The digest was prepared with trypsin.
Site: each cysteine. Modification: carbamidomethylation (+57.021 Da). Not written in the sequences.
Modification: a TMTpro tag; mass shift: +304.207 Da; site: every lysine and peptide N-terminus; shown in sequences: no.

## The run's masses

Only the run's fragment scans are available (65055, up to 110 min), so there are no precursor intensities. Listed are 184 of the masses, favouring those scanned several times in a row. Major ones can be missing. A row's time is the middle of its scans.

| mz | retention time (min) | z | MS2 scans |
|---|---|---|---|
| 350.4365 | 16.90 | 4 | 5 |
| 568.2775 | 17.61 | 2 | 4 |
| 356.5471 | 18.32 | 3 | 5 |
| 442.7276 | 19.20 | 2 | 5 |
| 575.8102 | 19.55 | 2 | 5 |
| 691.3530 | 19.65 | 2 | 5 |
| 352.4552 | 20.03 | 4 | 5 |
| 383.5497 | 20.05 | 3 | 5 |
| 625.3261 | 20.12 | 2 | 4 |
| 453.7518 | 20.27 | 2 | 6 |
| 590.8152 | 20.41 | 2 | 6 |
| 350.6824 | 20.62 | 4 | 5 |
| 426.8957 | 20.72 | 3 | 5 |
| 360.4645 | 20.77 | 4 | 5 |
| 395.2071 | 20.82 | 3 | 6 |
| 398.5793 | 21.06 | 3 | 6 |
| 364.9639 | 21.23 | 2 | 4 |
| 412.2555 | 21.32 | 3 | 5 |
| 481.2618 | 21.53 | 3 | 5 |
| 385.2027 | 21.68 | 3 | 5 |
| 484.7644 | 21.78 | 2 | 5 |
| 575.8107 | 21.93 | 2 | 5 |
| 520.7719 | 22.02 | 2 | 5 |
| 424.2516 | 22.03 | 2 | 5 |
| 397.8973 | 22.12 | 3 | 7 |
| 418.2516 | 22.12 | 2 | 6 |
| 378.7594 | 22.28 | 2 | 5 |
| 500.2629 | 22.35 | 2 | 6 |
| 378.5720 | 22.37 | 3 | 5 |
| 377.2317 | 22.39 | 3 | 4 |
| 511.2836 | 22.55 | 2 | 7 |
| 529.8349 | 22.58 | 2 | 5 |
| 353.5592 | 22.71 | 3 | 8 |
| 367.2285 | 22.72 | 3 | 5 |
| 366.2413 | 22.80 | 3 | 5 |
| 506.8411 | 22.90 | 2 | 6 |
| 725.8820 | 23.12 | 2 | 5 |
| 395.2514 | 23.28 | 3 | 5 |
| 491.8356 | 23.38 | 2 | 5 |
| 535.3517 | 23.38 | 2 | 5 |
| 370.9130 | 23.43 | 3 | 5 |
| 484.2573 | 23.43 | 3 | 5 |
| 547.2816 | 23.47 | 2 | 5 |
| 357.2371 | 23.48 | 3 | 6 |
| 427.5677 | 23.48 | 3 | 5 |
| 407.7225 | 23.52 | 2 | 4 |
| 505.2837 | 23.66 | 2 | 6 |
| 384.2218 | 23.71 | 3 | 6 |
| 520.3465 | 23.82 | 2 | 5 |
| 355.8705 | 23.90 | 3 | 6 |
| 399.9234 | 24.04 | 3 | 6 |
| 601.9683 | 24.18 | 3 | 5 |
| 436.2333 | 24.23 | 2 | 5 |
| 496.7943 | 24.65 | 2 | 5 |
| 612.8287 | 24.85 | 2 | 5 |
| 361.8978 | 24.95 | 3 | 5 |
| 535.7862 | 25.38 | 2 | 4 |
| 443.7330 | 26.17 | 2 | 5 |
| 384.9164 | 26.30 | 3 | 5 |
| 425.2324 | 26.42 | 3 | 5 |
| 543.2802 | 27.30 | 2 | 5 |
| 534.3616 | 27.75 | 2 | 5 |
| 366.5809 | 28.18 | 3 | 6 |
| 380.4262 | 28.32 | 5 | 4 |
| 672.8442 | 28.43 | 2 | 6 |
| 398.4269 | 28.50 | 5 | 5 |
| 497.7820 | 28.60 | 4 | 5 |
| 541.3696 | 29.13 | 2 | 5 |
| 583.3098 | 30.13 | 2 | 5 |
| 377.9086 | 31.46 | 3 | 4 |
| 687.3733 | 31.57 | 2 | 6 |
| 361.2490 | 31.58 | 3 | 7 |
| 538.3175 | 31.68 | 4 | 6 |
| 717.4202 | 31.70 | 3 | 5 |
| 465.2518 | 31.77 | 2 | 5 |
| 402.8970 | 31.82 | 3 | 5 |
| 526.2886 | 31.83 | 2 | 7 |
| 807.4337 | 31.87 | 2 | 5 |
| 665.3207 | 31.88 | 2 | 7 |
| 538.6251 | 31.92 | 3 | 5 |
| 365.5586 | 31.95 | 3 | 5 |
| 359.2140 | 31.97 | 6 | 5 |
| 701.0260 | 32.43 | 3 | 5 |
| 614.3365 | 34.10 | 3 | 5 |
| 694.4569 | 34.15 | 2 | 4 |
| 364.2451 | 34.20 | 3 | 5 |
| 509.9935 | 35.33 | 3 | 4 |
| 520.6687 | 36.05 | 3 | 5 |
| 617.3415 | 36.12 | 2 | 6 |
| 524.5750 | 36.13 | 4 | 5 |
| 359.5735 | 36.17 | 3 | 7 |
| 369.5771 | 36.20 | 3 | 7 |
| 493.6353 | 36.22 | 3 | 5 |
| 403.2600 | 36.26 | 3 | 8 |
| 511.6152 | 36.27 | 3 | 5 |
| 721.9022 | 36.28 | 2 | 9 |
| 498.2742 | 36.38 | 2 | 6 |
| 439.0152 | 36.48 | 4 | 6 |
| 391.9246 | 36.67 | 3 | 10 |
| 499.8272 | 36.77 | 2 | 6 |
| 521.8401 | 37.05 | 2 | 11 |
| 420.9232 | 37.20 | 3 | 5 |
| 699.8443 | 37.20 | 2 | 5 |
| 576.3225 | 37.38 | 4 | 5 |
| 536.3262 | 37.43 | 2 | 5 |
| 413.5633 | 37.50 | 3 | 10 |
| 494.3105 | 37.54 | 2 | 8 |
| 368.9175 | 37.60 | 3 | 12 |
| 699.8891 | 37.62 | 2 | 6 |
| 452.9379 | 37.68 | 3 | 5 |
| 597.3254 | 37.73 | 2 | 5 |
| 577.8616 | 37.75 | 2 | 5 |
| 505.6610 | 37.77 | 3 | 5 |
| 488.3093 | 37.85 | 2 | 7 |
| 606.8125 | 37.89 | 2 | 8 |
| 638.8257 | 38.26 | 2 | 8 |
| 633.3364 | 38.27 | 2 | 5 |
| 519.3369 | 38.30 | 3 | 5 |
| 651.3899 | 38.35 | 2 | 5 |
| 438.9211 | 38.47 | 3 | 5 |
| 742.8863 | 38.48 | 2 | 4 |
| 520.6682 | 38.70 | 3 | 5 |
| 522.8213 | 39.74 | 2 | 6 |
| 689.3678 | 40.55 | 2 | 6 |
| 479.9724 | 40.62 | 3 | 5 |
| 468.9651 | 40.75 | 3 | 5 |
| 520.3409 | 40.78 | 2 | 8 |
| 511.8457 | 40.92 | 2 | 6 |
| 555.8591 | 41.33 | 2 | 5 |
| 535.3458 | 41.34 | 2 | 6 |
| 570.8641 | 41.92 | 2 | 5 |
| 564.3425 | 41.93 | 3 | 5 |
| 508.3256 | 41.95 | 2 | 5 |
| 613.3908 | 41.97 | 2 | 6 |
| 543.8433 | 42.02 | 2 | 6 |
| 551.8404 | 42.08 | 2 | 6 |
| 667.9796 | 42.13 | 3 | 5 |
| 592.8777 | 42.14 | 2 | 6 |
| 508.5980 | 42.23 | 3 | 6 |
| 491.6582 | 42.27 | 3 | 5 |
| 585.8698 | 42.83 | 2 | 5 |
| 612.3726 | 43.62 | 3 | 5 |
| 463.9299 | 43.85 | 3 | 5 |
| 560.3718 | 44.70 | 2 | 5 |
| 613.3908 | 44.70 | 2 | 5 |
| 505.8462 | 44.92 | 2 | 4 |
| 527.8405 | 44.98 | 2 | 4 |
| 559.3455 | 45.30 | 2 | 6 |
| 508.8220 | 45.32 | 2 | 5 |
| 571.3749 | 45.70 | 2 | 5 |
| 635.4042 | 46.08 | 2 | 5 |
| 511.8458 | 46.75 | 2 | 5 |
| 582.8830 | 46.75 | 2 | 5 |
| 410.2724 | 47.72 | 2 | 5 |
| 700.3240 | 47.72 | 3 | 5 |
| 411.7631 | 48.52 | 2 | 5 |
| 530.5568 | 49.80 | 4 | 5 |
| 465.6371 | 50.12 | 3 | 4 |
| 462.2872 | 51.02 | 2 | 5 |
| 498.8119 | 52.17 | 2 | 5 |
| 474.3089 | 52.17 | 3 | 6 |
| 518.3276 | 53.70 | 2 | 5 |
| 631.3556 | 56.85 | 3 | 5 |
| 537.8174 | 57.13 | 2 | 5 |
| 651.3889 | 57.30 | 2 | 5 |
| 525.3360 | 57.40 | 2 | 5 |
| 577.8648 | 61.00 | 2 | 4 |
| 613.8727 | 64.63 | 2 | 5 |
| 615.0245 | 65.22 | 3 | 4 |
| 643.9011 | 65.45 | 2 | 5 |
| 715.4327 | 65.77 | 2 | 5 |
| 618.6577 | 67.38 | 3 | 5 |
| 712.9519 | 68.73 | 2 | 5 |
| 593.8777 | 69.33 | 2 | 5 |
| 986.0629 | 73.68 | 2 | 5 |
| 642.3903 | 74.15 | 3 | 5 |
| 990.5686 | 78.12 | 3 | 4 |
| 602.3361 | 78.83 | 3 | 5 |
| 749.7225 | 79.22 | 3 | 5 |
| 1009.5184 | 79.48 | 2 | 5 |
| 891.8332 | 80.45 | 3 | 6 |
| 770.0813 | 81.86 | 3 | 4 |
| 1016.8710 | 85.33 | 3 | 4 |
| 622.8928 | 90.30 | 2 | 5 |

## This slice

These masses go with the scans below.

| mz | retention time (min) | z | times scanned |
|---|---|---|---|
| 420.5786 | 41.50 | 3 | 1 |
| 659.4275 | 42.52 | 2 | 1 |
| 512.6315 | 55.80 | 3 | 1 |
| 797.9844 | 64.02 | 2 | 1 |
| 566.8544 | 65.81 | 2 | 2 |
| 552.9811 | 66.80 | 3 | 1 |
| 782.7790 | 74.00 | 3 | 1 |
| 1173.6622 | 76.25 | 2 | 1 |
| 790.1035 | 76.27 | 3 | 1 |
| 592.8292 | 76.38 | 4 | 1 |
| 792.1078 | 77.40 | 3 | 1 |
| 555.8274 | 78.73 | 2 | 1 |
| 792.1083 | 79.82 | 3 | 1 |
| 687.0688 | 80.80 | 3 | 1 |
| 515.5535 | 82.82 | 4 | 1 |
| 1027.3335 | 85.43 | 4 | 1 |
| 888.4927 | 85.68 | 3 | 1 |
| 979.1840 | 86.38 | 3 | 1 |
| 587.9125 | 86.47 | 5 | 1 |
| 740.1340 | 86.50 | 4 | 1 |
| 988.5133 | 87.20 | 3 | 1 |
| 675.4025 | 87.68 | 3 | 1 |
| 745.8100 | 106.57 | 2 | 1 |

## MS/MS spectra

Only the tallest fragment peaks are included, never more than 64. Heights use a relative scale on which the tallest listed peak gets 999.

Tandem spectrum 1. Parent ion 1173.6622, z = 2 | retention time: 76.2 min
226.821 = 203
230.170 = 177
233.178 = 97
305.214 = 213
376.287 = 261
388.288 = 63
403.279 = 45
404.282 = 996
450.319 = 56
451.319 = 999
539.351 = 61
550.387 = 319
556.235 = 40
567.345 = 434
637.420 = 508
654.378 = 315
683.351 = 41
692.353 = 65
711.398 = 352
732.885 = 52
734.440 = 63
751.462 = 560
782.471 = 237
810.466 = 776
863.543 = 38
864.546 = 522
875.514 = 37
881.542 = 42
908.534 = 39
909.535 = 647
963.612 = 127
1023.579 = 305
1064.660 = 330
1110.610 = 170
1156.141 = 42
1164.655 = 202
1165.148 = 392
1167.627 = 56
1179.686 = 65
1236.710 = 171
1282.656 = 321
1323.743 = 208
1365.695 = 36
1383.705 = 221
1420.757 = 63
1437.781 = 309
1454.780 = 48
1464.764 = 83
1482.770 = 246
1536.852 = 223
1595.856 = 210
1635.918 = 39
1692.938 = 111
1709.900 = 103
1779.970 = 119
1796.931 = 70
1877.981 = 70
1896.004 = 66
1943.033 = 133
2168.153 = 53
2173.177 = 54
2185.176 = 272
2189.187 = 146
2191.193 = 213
What each peak is: y1 +K (451.319), y2 +V (550.387), y3 +S (637.420), y4 +N (751.462), y5 +L (864.546), y6 +V (963.612), y7 +T (1064.660), y8 +D (1179.686), y9 +G (1236.710), y10 +S (1323.743), y11 +N (1437.781), y12 +V (1536.852), y13 +V (1635.918), y14 +G (1692.938), y15 +S (1779.970), y16 +Y (1943.033), b1 +V (404.282), b2 +Y (567.345), b3 +S (654.378), b4 +G (711.398), b5 +V (810.466), b6 +V (909.535), b7 +N (1023.579), b8 +S (1110.610), b9 +G (1167.627), b10 +D (1282.656), b11 +T (1383.705), b12 +V (1482.770), b13 +L (1595.856), b14 +N (1709.900), b15 +S (1796.931), b16 +V (1896.004), y4-NH3 (734.440), y11-NH3 (1420.757), b11-H2O (1365.695), b12-H2O (1464.764), b16-H2O (1877.981), a1 (376.287), a2 (539.351), a5 (782.471), a6 (881.542), a12 (1454.780), parent-H2O^2 (1164.655), parent-NH3^2 (1165.148), whole tag (305.214)
Proposed peptides:
  VYSGVVNSGDTVLNSVK - 99%

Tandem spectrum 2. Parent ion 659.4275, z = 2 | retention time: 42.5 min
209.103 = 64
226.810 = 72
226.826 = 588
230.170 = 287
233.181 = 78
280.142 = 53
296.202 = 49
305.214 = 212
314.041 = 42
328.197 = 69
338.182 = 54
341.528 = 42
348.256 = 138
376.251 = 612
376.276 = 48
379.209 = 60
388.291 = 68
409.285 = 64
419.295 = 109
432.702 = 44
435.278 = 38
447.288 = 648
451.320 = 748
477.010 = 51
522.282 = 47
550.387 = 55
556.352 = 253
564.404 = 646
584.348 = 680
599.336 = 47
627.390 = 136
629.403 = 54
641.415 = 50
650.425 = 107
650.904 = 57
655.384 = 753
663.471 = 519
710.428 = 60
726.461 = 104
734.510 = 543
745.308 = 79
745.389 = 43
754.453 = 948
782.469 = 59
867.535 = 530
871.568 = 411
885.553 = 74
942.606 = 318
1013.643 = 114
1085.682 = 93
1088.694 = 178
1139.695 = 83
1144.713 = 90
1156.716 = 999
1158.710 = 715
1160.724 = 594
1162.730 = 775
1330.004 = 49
What each peak is: y1 +K (451.320), y2 +L (564.404), y3 +V (663.471), y4 +A (734.510), y5 +H (871.568), y6 +A (942.606), b1 +A (376.251), b2 +A (447.288), b3 +H (584.348), b4 +A (655.384), b4^2 (328.197), b5 +V (754.453), b6 +L (867.535), a1 (348.256), a2 (419.295), a3 (556.352), a4 (627.390), a5 (726.461), parent-H2O^2 (650.425), int. AH (209.103), int. AHA (280.142), int. AHAV (379.209), whole tag (305.214)
Proposed peptides:
  AAHAVLK - 99%

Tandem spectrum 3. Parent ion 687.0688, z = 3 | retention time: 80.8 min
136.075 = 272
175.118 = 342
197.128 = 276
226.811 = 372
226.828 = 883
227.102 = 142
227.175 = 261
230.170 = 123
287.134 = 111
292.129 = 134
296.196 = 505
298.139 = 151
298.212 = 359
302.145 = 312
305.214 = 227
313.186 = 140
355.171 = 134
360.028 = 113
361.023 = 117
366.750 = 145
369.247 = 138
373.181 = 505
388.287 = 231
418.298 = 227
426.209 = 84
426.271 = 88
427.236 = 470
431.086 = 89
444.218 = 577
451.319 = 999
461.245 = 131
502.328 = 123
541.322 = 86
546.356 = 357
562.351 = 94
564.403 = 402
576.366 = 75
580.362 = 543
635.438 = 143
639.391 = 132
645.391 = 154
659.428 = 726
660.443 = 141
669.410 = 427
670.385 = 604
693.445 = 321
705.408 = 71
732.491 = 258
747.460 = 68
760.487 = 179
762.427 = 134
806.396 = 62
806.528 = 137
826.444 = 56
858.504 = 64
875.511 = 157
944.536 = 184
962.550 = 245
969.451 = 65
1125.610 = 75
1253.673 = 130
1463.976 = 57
What each peak is: y1 +K (451.319), y2 +E (580.362), y3 +L (693.445), y4 +L (806.528), b1 +L (418.298), b2 +Q (546.356), b4 +LT (760.487), b5 +D (875.511), b6 +S (962.550), b7 +Y (1125.610), b8 +Q (1253.673), y2-H2O (562.351), b6-H2O (944.536), a4 (732.491), Imm-Y (136.075), whole tag (305.214)
Proposed peptides:
  LQLTDSYQLLEK - 99%

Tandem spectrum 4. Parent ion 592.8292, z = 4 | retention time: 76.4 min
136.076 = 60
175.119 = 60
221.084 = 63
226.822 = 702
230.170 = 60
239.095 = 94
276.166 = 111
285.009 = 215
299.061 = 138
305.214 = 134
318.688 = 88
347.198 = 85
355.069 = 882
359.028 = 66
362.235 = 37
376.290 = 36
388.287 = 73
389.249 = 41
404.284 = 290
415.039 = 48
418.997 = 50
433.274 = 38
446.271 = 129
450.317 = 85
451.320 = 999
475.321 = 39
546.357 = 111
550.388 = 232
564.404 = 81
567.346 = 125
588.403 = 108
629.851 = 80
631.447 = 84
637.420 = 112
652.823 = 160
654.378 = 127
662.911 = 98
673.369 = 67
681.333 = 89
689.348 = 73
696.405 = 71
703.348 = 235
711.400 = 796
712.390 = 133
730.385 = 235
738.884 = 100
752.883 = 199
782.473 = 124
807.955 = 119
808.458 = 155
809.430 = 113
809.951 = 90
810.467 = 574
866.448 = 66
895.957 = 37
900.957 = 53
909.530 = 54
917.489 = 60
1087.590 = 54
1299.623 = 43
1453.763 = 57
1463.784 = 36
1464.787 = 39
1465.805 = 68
Compared with scan 1, this peptide measures about 21.98 Da heavier. Recurring here: that scan's b2, b3, b4, b5, b6, y1, y2 and y3.
What each peak is: y1 +K (451.320), y2 +V (550.388), y3 +S (637.420), y9^2 (629.851), y10^2 +S (673.369), y11^2 +N (730.385), b1 +V (404.284), b2 +Y (567.346), b3 +S (654.378), b4 +G (711.400), b5 +V (810.467), b6 +V (909.530), a1 (376.290), a5 (782.473), Imm-Y (136.076), whole tag (305.214)
Proposed peptides:
  VYSGVVNSGDTVLNSVK and a sodium ion in place of a proton (+21.982 Da), position not fixed by the fragments - 90%

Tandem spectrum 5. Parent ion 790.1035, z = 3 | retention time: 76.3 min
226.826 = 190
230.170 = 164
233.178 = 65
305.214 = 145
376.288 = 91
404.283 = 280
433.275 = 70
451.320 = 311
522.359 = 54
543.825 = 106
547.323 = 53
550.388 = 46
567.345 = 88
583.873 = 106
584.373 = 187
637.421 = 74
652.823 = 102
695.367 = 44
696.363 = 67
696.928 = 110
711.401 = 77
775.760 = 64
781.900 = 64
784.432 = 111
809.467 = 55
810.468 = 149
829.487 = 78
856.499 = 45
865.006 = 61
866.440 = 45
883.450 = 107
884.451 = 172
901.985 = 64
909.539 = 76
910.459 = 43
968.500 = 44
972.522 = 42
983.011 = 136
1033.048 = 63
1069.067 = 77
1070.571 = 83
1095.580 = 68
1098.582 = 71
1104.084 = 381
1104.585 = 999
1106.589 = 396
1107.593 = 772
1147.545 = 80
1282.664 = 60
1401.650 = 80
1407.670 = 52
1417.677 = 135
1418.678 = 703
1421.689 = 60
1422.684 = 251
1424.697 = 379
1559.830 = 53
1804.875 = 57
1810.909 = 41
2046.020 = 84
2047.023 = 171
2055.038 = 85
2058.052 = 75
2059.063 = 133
The same neutral mass and time as scan 4, whose b2, b4, b5, b6, y2 and y3 are here too. So this is probably the same peptide, although on its own this scan gives no match.
What each peak is: none made
Proposed peptides: unassigned

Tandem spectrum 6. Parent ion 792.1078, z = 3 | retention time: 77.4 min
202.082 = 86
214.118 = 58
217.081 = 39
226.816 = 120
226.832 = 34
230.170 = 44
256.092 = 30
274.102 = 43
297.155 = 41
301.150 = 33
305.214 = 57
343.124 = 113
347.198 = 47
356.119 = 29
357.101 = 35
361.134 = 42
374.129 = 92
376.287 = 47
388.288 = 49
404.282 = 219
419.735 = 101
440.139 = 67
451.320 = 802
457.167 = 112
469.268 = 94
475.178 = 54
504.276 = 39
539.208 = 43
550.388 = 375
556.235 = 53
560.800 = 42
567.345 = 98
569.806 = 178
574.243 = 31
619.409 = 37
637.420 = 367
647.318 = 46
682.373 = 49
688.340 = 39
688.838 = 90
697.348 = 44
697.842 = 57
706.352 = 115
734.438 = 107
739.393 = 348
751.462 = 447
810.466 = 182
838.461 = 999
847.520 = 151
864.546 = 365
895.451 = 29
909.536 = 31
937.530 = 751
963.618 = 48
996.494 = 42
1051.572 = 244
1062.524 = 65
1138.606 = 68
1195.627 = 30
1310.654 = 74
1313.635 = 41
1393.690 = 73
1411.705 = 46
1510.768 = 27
Compared with scan 1, the neutral mass is about 27.99 Da heavier. Shared peaks include scan 1's b1, b2, y1, y2, y3, y4, y5 and y6. Moved by the same mass: scan 1's b3 to 682.373, b4 to 739.393, b5 to 838.461, b6 to 937.530, b7 to 1051.572.
What each peak is: y1 +K (451.320), y2 +V (550.388), y3 +S (637.420), y4 +N (751.462), y5 +L (864.546), y6 +V (963.618), b1 +V (404.282), b2 +Y (567.345), b3 +S(+27.99) (682.373), b4 +G (739.393), b5 +V (838.461), b6 +V (937.530), b7 +N (1051.572), b8 +S (1138.606), b9 +G (1195.627), b10 +D (1310.654), b11 +T (1411.705), b12 +V (1510.768), y3-H2O (619.409), y4-NH3 (734.438), y5-NH3 (847.520), b11-H2O (1393.690), a1 (376.287), a5 (810.466), a6 (909.536), int. NS (202.082), int. VN (214.118), int. DT (217.081), int. GDT-H2O (256.092), int. GDT (274.102), int. VNS (301.150), int. SGDT (361.134), int. NSGD (374.129), whole tag (305.214)
Proposed peptides:
  VYS(+27.99)GVVNSGDTVLNSVK - 90%

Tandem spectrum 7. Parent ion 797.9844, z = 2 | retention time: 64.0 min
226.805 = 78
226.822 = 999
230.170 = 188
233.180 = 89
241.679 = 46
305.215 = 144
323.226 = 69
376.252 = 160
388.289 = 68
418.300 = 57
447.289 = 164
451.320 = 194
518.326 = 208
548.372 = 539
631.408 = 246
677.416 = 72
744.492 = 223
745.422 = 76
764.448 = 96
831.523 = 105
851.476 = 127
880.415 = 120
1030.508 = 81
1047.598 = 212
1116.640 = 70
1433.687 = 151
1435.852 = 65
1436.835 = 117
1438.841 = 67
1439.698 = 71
What each peak is: y1 +K (451.320), y2 +P (548.372), y3 +E (677.416), y4 +S (764.448), y5 +S (851.476), b1 +A (376.252), b2 +A (447.289), b3 +A (518.326), b4 +L (631.408), b5 +L (744.492), b6 +S (831.523), b8 +SE (1047.598), whole tag (305.215)
Proposed peptides:
  AAALLSSEPK - 99%

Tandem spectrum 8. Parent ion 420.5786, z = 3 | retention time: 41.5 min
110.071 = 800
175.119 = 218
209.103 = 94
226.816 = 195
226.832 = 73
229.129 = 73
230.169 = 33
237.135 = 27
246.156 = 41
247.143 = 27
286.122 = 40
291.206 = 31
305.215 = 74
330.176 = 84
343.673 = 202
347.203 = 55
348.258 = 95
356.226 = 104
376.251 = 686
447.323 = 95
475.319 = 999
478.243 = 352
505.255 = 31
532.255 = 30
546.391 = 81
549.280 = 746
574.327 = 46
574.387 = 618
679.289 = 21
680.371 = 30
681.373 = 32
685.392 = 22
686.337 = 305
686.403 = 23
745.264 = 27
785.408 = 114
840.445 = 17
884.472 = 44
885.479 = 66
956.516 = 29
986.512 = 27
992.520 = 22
What each peak is: y1 +R (175.119), y2 +A (246.156), y3 +T (347.203), y4 +M (478.243), y5 +A (549.280), y6 +H (686.337), y6^2 (343.673), y7 +V (785.408), y8 +V (884.472), b1 +A (376.251), b2 +V (475.319), b3 +V (574.387), b4^2 +H (356.226), y2-NH3 (229.129), y3-NH3 (330.176), y5-NH3 (532.255), a1 (348.258), a2 (447.323), a3 (546.391), int. HA (209.103), int. VH (237.135), Imm-H (110.071), whole tag (305.215)
Proposed peptides:
  AVVHAMTAR - 99%

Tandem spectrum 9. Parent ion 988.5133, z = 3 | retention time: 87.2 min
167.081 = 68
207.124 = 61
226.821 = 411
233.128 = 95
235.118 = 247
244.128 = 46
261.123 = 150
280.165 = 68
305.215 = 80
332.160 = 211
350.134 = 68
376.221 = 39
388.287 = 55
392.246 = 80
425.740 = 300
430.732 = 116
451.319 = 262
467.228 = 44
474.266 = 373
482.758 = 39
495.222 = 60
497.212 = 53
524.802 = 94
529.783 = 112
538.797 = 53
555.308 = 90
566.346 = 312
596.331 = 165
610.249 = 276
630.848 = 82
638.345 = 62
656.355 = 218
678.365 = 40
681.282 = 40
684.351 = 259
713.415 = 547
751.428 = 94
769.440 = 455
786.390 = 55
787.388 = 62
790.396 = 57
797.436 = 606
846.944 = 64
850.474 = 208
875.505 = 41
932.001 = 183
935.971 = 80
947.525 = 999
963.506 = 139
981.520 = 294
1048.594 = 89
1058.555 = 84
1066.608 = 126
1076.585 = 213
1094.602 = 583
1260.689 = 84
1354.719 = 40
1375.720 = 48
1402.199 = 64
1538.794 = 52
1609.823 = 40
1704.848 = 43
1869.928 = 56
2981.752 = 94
What each peak is: y1 +K (451.319), y2 +D (566.346), y3 +F (713.415), y4 +H (850.474), y4^2 (425.740), y5 +P (947.525), y5^2 (474.266), y8 +ALE (1260.689), y8^2 (630.848), y9 +D (1375.720), y11 +AY (1609.823), y13 +PY (1869.928), b1 +S (392.246), b2 +Y (555.308), b3 +T (656.355), b4 +L (769.440), b6 +PS(+27.99) (981.520), b7 +L (1094.602), b9 +PY (1354.719), y6-H2O (1058.555), y6-H2O^2 (529.783), b3-H2O (638.345), b4-H2O (751.428), b6-H2O (963.506), a7 (1066.608), int. PH-CO (207.124), int. PY-CO (233.128), int. PH (235.118), int. PY (261.123), int. PYA (332.160), int. AYD (350.134), int. PYAY (495.222), int. PHFD (497.212), int. PYAYD (610.249), int. PYAYDA (681.282), whole tag (305.215)
Proposed peptides:
  SYTLPS(+27.99)LPYAYDALEPHFDK - 90%

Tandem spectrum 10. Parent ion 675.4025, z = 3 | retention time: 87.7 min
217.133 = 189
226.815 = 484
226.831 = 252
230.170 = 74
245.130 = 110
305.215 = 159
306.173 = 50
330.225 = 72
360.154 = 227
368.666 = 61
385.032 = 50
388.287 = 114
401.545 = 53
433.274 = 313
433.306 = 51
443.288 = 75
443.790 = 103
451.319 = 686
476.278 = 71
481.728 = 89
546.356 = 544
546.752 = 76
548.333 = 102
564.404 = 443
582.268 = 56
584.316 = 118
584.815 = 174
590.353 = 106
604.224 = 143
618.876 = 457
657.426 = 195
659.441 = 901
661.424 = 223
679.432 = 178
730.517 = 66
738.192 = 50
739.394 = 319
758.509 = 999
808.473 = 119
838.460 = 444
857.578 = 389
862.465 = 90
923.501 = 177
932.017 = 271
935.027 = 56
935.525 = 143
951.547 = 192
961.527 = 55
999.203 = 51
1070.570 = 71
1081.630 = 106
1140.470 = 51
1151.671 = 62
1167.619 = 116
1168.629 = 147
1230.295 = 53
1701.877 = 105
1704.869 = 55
What each peak is: y1 +K (451.319), y2 +L (564.404), y3 +D (679.432), y4 +E (808.473), y5 +D (923.501), y6 +F (1070.570), y7 +P (1167.619), y7^2 (584.316), b1 +Q (433.274), b2 +L (546.356), b3 +L (659.441), b4 +V (758.509), b5 +V (857.578), y1-H2O (433.306), y3-H2O (661.424), a4 (730.517), int. PF-CO (217.133), int. PF (245.130), int. PFD (360.154), int. PFDED (604.224), whole tag (305.215), y7 isotope (1168.629)
Proposed peptides:
  QLLVVPFDEDLK - 99%

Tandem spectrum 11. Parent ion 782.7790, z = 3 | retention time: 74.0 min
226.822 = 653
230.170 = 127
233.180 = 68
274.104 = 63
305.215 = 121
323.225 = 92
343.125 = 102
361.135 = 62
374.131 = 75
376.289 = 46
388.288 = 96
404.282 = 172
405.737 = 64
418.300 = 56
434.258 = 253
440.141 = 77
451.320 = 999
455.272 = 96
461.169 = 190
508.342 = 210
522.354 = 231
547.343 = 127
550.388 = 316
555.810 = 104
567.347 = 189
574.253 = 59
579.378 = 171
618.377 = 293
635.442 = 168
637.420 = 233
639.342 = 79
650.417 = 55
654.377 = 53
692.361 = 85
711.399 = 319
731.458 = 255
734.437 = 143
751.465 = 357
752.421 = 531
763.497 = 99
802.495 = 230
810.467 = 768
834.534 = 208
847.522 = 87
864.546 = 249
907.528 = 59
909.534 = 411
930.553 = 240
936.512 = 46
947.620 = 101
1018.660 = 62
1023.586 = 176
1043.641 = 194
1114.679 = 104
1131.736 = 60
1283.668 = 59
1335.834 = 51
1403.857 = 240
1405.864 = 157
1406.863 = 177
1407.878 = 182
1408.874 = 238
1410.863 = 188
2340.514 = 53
Same neutral mass as scan 1, at another charge, but 2 min earlier. The peaks in common include scan 1's b5, b6, b7, y1, y2, y3, y4 and y5.
What each peak is: y1 +K (451.320), y2 +V (550.388), y3 +S (637.420), y4 +N (751.465), y5 +L (864.546), b1 +V (404.282), b2 +Y (567.347), b3 +S (654.377), b4 +G (711.399), b5 +V (810.467), b6 +V (909.534), b7 +N (1023.586), y4-NH3 (734.437), y5-NH3 (847.522), a1 (376.289), int. GDT (274.104), int. SGDT (361.135), int. NSGD (374.131), whole tag (305.215)
Proposed peptides:
  VYSGVVNSGDTVLNSVK - 99%
Likely interfering peptide: ELALAQIAK, charge 2, m/z 783.00; its peaks: y2 (522.354), b2 (547.343), b3 (618.377), y3 (635.442), b4 (731.458), y4 (763.497), b5 (802.495), y5 (834.534), b6 (930.553), y6 (947.620), y7 (1018.660), b7 (1043.641), b8 (1114.679), y8 (1131.736)

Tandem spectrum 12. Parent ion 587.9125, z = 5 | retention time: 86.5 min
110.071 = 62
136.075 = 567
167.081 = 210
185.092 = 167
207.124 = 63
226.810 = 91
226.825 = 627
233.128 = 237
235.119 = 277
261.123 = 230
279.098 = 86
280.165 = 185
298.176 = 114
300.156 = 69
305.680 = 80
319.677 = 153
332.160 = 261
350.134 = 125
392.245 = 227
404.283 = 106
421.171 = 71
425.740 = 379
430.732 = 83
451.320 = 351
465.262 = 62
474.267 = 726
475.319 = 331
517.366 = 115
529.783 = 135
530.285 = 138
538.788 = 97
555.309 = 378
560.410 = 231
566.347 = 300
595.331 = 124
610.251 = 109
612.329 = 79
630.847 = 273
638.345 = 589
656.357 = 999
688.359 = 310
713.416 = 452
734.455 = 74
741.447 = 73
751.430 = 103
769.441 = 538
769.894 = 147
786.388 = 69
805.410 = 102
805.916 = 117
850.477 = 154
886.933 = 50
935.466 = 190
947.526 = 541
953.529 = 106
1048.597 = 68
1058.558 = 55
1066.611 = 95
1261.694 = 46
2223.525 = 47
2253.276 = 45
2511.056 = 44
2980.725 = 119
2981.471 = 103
Compared with scan 9, this peptide measures about 27.99 Da lighter. Recurring here: that scan's y1, y2, y3, y4, y4^2, y5, y5^2 and y8^2. Moved by the same mass: that scan's b6 to 953.529, b7 to 1066.611.
What each peak is: y1 +K (451.320), y2 +D (566.347), y3 +F (713.416), y4 +H (850.477), y4^2 (425.740), y5 +P (947.526), y5^2 (474.267), y6^2 +E (538.788), y7^2 +L (595.331), y8^2 +A (630.847), y9^2 +D (688.359), y10^2 +Y (769.894), y11^2 +A (805.410), y13^2 +PY (935.466), b1 +S (392.245), b2 +Y (555.309), b3 +T (656.357), b4 +L (769.441), b6 +PS (953.529), b7 +L (1066.611), y5-H2O^2 (465.262), y6-H2O (1058.558), y6-H2O^2 (529.783), b3-H2O (638.345), b4-H2O (751.430), b7-H2O (1048.597), a4 (741.447), int. PS-H2O (167.081), int. PS (185.092), int. PH-CO (207.124), int. PY-CO (233.128), int. PH (235.119), int. PY (261.123), int. YD (279.098), int. LPS-H2O (280.165), int. LPS (298.176), int. DAL (300.156), int. PYA (332.160), int. AYD (350.134), int. AYDA (421.171), int. PYAYD (610.251), Imm-H (110.071), Imm-Y (136.075), y6-H2O^2 isotope (530.285), y11^2 isotope (805.916)
Proposed peptides:
  SYTLPSLPYAYDALEPHFDK - 99%

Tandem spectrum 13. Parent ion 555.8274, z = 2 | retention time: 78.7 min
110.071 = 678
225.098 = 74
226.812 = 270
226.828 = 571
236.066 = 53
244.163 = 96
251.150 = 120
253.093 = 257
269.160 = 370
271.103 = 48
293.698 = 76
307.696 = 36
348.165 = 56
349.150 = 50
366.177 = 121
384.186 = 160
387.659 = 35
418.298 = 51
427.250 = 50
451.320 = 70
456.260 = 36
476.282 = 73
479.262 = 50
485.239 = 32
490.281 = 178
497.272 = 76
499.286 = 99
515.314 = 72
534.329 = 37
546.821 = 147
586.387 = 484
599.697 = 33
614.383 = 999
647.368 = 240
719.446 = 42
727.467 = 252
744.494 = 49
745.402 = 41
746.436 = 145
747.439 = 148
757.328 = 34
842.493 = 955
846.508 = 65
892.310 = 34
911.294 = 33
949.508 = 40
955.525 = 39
What each peak is: y2 +HL (269.160), y3 +D (384.186), y4 +I (497.272), b2 +D(-18.01)I (515.314), b3 +V (614.383), b4 +I (727.467), b5 +D (842.493), b6^2 +H (490.281), y2-H2O (251.150), y3-H2O (366.177), y4-H2O (479.262), a3 (586.387), parent-H2O^2 (546.821), int. DH-CO (225.098), int. DH (253.093), Imm-H (110.071)
Proposed peptides:
  D(-18.01)IVIDHL - 85%

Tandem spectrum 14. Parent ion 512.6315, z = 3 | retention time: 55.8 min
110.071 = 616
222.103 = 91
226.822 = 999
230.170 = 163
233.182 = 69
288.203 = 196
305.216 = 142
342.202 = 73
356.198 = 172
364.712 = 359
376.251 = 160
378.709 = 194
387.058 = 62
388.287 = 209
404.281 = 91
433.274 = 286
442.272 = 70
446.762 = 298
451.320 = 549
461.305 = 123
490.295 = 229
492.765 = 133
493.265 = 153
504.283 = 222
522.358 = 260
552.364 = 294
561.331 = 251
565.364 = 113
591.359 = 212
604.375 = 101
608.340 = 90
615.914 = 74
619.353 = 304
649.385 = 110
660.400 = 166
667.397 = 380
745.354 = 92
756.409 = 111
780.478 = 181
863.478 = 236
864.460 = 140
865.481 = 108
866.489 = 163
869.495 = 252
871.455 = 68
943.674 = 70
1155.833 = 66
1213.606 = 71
What each peak is: y1 +K (451.320), y2 +T (552.364), y3 +D (667.397), y4 +L (780.478), b1 +A (376.251), b2 +G (433.274), b3 +W (619.353), b4 +H (756.409), b4^2 (378.709), b5 +L (869.495), b6^2 +D (492.765), y3-H2O (649.385), a3 (591.359), Imm-H (110.071), whole tag (305.216), b6^2 isotope (493.265)
Proposed peptides:
  AGWHLDTK - 99%

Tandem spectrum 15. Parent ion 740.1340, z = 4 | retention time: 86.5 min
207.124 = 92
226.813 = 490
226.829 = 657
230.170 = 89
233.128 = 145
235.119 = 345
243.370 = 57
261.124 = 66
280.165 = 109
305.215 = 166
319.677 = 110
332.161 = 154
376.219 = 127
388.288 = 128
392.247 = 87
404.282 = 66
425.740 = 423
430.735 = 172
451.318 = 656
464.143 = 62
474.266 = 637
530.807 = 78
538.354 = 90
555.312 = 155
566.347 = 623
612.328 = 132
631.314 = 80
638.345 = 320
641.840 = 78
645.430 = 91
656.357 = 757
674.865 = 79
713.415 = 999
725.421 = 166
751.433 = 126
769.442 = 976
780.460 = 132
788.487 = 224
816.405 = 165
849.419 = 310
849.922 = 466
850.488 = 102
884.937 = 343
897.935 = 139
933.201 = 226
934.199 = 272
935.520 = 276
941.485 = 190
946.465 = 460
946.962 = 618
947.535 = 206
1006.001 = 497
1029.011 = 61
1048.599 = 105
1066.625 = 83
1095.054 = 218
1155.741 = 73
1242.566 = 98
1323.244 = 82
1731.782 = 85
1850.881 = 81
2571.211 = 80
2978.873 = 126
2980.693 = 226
Relative to scan 12, this peptide measures about 21.98 Da heavier. Shared peaks include scan 12's b7, y1, y2, y3, y4, y4^2, y5 and y5^2. Shifted by that mass, divided by the ion's charge: scan 12's y11^2 to 816.405, y13^2 to 946.465.
What each peak is: y1 +K (451.318), y2 +D (566.347), y3 +F (713.415), y4 +H (850.488), y4^2 (425.740), y5 +P (947.535), y5^2 (474.266), y11^2 (816.405), y12^2 +Y (897.935), y13^2 +P (946.465), y13^3 (631.314), y16^2 +PSL (1095.054), b1 +S (392.247), b2 +Y (555.312), b3 +T (656.357), b4 +L (769.442), b7 +PSL (1066.625), b3-H2O (638.345), b4-H2O (751.433), b6-H2O (935.520), b7-H2O (1048.599), int. PH-CO (207.124), int. PY-CO (233.128), int. PH (235.119), int. PY (261.124), int. PYA (332.161), whole tag (305.215), y13^2 isotope (946.962)
Proposed peptides:
  SYTLPSLPYAYDALEPHFDK plus a sodium ion in place of a proton (+21.982 Da), site not determined - 90%

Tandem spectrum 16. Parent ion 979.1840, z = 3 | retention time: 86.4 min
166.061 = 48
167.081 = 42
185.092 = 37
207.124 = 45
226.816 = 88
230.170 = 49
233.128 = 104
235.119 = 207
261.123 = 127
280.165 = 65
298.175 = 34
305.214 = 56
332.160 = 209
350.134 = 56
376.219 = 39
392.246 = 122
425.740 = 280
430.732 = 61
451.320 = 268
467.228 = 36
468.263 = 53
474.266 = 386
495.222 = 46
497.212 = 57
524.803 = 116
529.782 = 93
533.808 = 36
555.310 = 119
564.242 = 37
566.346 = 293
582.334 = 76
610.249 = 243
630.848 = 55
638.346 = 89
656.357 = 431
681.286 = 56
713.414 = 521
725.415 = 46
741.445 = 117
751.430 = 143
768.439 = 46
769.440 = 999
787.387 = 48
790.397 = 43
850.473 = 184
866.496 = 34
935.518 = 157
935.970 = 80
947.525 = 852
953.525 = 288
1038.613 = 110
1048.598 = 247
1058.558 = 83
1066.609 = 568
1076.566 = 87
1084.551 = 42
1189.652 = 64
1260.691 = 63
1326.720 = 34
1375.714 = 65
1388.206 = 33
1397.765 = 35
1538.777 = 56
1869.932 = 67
The same neutral mass as scan 12, at another charge and at about the same time. Recurring here: that scan's y1, y2, y3, y4, y4^2, y5, y5^2 and y8^2.
What each peak is: y1 +K (451.320), y2 +D (566.346), y3 +F (713.414), y4 +H (850.473), y4^2 (425.740), y5 +P (947.525), y5^2 (474.266), y6 +E (1076.566), y7 +L (1189.652), y8 +A (1260.691), y8^2 (630.848), y9 +D (1375.714), y10 +Y (1538.777), y13 +PYA (1869.932), b1 +S (392.246), b2 +Y (555.310), b3 +T (656.357), b4 +L (769.440), b5 +P (866.496), b6 +S (953.525), b7 +L (1066.609), b9 +PY (1326.720), b10 +A (1397.765), y6-H2O (1058.558), y6-H2O^2 (529.782), b3-H2O (638.346), b4-H2O (751.430), b6-H2O (935.518), b7-H2O (1048.598), a4 (741.445), a7 (1038.613), int. PS-H2O (167.081), int. PS (185.092), int. PH-CO (207.124), int. PY-CO (233.128), int. PH (235.119), int. PY (261.123), int. LPS-H2O (280.165), int. LPS (298.175), int. PYA (332.160), int. AYD (350.134), int. PYAY (495.222), int. PHFD (497.212), int. PYAYD (610.249), int. PYAYDA (681.286), whole tag (305.214)
Proposed peptides:
  SYTLPSLPYAYDALEPHFDK - 99%

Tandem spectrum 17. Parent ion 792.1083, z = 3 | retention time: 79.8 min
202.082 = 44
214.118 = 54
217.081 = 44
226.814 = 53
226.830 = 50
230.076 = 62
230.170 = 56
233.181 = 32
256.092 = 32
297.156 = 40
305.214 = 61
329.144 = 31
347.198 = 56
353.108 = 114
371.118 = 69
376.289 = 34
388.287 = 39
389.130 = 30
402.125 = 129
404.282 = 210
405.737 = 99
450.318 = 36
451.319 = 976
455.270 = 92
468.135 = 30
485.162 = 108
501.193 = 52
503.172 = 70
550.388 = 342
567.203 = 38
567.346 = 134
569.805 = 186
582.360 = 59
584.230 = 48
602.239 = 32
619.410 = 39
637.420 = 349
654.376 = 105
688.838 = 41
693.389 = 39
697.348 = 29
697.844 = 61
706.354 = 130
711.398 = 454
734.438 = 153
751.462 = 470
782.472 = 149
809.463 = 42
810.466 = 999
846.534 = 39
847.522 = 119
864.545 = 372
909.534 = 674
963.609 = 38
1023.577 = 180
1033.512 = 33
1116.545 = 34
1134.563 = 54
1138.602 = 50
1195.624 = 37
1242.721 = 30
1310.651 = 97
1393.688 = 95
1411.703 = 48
The same precursor as scan 6, but 2 min later. A modification may sit on another residue here, which would move the fragments between the two sites. The peaks in common include that scan's b10, b11, y1, y2, y3, y4, y5 and y6.
What each peak is: y1 +K (451.319), y2 +V (550.388), y3 +S (637.420), y4 +N (751.462), y5 +L (864.545), y6 +V (963.609), b1 +V (404.282), b2 +Y (567.346), b3 +S (654.376), b4 +G (711.398), b5 +V (810.466), b6 +V (909.534), b7 +N (1023.577), b8 +S(+27.99) (1138.602), b9 +G (1195.624), b10 +D (1310.651), b11 +T (1411.703), y3-H2O (619.410), y4-NH3 (734.438), y5-H2O (846.534), y5-NH3 (847.522), b4-H2O (693.389), b11-H2O (1393.688), a1 (376.289), a5 (782.472), int. NS (202.082), int. VN (214.118), int. DT (217.081), int. NS(+27.99) (230.076), int. VNS(+27.99) (329.144), int. S(+27.99)GDT (389.130), int. NS(+27.99)GD (402.125), whole tag (305.214)
Proposed peptides:
  VYSGVVNS(+27.99)GDTVLNSVK - 90%

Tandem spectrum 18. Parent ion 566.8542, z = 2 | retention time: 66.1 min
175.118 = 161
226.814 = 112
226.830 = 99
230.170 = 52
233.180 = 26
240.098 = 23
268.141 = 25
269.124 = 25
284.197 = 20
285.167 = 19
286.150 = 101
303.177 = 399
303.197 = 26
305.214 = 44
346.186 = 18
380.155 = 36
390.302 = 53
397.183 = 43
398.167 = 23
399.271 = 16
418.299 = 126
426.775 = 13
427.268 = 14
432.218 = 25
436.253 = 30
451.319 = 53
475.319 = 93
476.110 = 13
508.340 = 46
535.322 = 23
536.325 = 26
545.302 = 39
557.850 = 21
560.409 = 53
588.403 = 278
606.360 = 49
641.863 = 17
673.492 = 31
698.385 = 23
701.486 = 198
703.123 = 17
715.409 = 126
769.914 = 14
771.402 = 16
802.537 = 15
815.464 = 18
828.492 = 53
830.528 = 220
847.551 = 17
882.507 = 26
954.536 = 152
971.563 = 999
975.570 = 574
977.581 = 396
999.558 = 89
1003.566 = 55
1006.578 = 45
What each peak is: y1 +R (175.118), y2 +Q (303.177), y3 +E (432.218), y4 +L (545.302), y6 +GL (715.409), b1 +L (418.299), b2 +G (475.319), b3 +L (588.403), b4 +L (701.486), b5 +E (830.528), y2-H2O (285.167), y2-NH3 (286.150), y6-NH3 (698.385), a1 (390.302), a3 (560.409), a4 (673.492), a5 (802.537), parent-H2O^2 (557.850), int. GLL (284.197), whole tag (305.214)
Proposed peptides:
  LGLLEQR - 99%

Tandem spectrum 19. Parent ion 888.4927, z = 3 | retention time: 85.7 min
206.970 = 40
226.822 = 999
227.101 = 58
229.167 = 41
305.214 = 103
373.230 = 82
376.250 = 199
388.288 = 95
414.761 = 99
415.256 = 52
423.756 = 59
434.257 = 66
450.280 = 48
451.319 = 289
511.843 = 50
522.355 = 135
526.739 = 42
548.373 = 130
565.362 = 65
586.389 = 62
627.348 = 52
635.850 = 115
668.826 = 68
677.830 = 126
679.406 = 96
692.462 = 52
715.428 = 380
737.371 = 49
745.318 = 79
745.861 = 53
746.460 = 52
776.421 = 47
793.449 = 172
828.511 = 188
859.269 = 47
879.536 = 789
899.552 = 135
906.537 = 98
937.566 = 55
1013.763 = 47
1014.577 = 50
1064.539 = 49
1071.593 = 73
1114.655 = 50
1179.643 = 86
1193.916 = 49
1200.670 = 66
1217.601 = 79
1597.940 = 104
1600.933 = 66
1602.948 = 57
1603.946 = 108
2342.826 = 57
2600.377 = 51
What each peak is: y1 +K (451.319), y2 +N (565.362), y3 +N (679.406), y4 +N (793.449), y5 +L (906.537), y7 +SW (1179.643), b1 +A (376.250), b3 +PL (586.389), b4 +E (715.428), b5 +I (828.511), b6 +A (899.552), b7 +D (1014.577), b8 +G (1071.593), y4-NH3 (776.421), whole tag (305.214)
Proposed peptides:
  APLEIADGQATISWLNNNK - 99%

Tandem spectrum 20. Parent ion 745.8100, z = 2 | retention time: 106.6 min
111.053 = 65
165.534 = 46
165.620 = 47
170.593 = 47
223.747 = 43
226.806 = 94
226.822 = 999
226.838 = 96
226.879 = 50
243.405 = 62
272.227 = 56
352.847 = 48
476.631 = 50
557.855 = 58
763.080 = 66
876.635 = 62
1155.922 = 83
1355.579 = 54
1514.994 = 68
What each peak is: none made
Proposed peptides: no peptide assigned

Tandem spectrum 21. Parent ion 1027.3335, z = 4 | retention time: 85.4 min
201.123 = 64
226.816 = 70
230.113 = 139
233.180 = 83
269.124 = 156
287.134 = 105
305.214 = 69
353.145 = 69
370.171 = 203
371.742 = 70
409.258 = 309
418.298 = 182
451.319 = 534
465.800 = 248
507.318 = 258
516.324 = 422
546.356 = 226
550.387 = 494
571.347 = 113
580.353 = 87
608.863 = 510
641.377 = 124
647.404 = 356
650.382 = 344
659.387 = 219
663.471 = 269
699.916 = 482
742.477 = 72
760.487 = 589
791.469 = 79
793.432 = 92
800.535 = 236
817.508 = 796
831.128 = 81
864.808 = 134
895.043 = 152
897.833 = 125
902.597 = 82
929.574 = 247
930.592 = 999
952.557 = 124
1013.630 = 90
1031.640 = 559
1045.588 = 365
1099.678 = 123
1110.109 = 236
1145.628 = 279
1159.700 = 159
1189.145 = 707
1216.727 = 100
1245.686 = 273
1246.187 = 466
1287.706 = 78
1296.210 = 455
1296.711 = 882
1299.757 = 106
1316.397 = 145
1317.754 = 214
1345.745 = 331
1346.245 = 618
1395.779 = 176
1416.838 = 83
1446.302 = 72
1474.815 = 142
What each peak is: y1 +K (451.319), y2 +V (550.387), y3 +L (663.471), y4 +H (800.535), y5 +E (929.574), y7 +AV (1099.678), y10^2 +EQK (895.043), y11^2 +D (952.557), y13^2 +GE (1045.588), y14^2 +E (1110.109), y15^2 +A (1145.628), y16^2 +S (1189.145), y17^2 +I (1245.686), y18^2 +T (1296.210), y19^2 +V (1345.745), b1 +L (418.298), b2 +Q (546.356), b3 +T (647.404), b4 +L (760.487), b5 +G (817.508), b6 +L (930.592), b7 +T (1031.640), b8 +Q (1159.700), b9 +G (1216.727), b11 +TV (1416.838), y18-NH3^2 (1287.706), b4-H2O (742.477), b7-H2O (1013.630), b10-H2O (1299.757), a6 (902.597), int. TV (201.123), int. QT (230.113), int. TQG-H2O (269.124), int. TQG (287.134), whole tag (305.214), y17^2 isotope (1246.187), y18^2 isotope (1296.711), y19^2 isotope (1346.245)
Proposed peptides:
  LQTLGLTQGTVVTISAEGEDEQKAVEHLVK - 99%

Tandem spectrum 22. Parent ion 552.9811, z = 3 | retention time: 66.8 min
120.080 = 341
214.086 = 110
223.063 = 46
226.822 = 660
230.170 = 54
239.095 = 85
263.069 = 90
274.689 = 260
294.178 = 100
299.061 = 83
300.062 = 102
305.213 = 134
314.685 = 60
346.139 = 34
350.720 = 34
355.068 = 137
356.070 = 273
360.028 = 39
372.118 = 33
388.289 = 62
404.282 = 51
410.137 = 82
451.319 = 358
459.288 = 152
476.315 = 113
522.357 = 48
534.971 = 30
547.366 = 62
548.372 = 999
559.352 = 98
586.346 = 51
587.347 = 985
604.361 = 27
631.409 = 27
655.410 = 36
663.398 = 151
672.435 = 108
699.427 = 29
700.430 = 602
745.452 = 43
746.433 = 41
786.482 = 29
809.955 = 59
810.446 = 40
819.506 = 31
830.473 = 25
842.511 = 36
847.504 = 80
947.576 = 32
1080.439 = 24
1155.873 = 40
What each peak is: y1 +K (451.319), y2 +P (548.372), y2^2 (274.689), y3 +D (663.398), b2 +PG (459.288), b3 +Q (587.347), b4 +L (700.430), b5 +F (847.504), y4-CH4SO (746.433), b5-NH3 (830.473), a3 (559.352), a4 (672.435), a5 (819.506), int. M(+15.99)D (263.069), int. FM(+15.99)D (410.137), Imm-F (120.080), whole tag (305.213)
Proposed peptides:
  PGQLFM(+15.99)DPK - 99%

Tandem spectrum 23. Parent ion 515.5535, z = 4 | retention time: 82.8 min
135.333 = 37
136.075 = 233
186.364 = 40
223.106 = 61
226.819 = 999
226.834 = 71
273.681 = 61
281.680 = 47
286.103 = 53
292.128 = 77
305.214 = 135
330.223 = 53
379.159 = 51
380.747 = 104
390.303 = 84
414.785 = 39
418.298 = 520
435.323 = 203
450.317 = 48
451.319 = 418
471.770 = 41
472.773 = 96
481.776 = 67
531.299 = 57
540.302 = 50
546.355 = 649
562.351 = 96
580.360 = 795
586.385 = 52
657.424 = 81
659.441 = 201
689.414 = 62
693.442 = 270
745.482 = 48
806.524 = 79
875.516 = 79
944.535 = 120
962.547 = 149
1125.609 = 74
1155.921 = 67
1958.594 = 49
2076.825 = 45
Same neutral mass as scan 3, at another charge, but 2 min later. The peaks in common include scan 3's b2, b5, b6, b7, y1, y2, y3 and y4.
What each peak is: y1 +K (451.319), y2 +E (580.360), y3 +L (693.442), y4 +L (806.524), b1 +L (418.298), b2 +Q (546.355), b3 +L (659.441), b5 +TD (875.516), b6 +S (962.547), b7 +Y (1125.609), y2-H2O (562.351), y2-H2O^2 (281.680), b6-H2O (944.535), a1 (390.303), int. YQ (292.128), int. SYQ (379.159), Imm-Y (136.075), whole tag (305.214)
Proposed peptides:
  LQLTDSYQLLEK - 99%

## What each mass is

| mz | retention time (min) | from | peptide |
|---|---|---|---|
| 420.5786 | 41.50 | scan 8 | AVVHAMTAR |
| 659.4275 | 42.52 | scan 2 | AAHAVLK |
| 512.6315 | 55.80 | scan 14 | AGWHLDTK |
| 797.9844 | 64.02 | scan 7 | AAALLSSEPK |
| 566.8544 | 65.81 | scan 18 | LGLLEQR |
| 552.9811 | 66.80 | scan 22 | PGQLFM(+15.99)DPK |
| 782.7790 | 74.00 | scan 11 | VYSGVVNSGDTVLNSVK |
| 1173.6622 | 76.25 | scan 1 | VYSGVVNSGDTVLNSVK |
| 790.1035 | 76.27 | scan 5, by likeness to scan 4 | VYSGVVNSGDTVLNSVK with a sodium ion in place of a proton (+21.982 Da); the site is not settled |
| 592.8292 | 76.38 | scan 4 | VYSGVVNSGDTVLNSVK and a sodium ion in place of a proton (+21.982 Da), position not fixed by the fragments |
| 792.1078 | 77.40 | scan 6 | VYS(+27.99)GVVNSGDTVLNSVK |
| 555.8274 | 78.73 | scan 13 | D(-18.01)IVIDHL |
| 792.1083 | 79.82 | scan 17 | VYSGVVNS(+27.99)GDTVLNSVK |
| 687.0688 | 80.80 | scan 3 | LQLTDSYQLLEK |
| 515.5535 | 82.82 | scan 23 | LQLTDSYQLLEK |
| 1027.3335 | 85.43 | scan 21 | LQTLGLTQGTVVTISAEGEDEQKAVEHLVK |
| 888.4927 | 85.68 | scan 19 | APLEIADGQATISWLNNNK |
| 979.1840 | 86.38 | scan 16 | SYTLPSLPYAYDALEPHFDK |
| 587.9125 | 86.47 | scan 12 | SYTLPSLPYAYDALEPHFDK |
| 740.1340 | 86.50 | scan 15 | SYTLPSLPYAYDALEPHFDK and a sodium ion in place of a proton (+21.982 Da), position not fixed by the fragments |
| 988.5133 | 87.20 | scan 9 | SYTLPS(+27.99)LPYAYDALEPHFDK |
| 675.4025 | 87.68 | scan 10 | QLLVVPFDEDLK |
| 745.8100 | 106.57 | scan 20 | not assigned |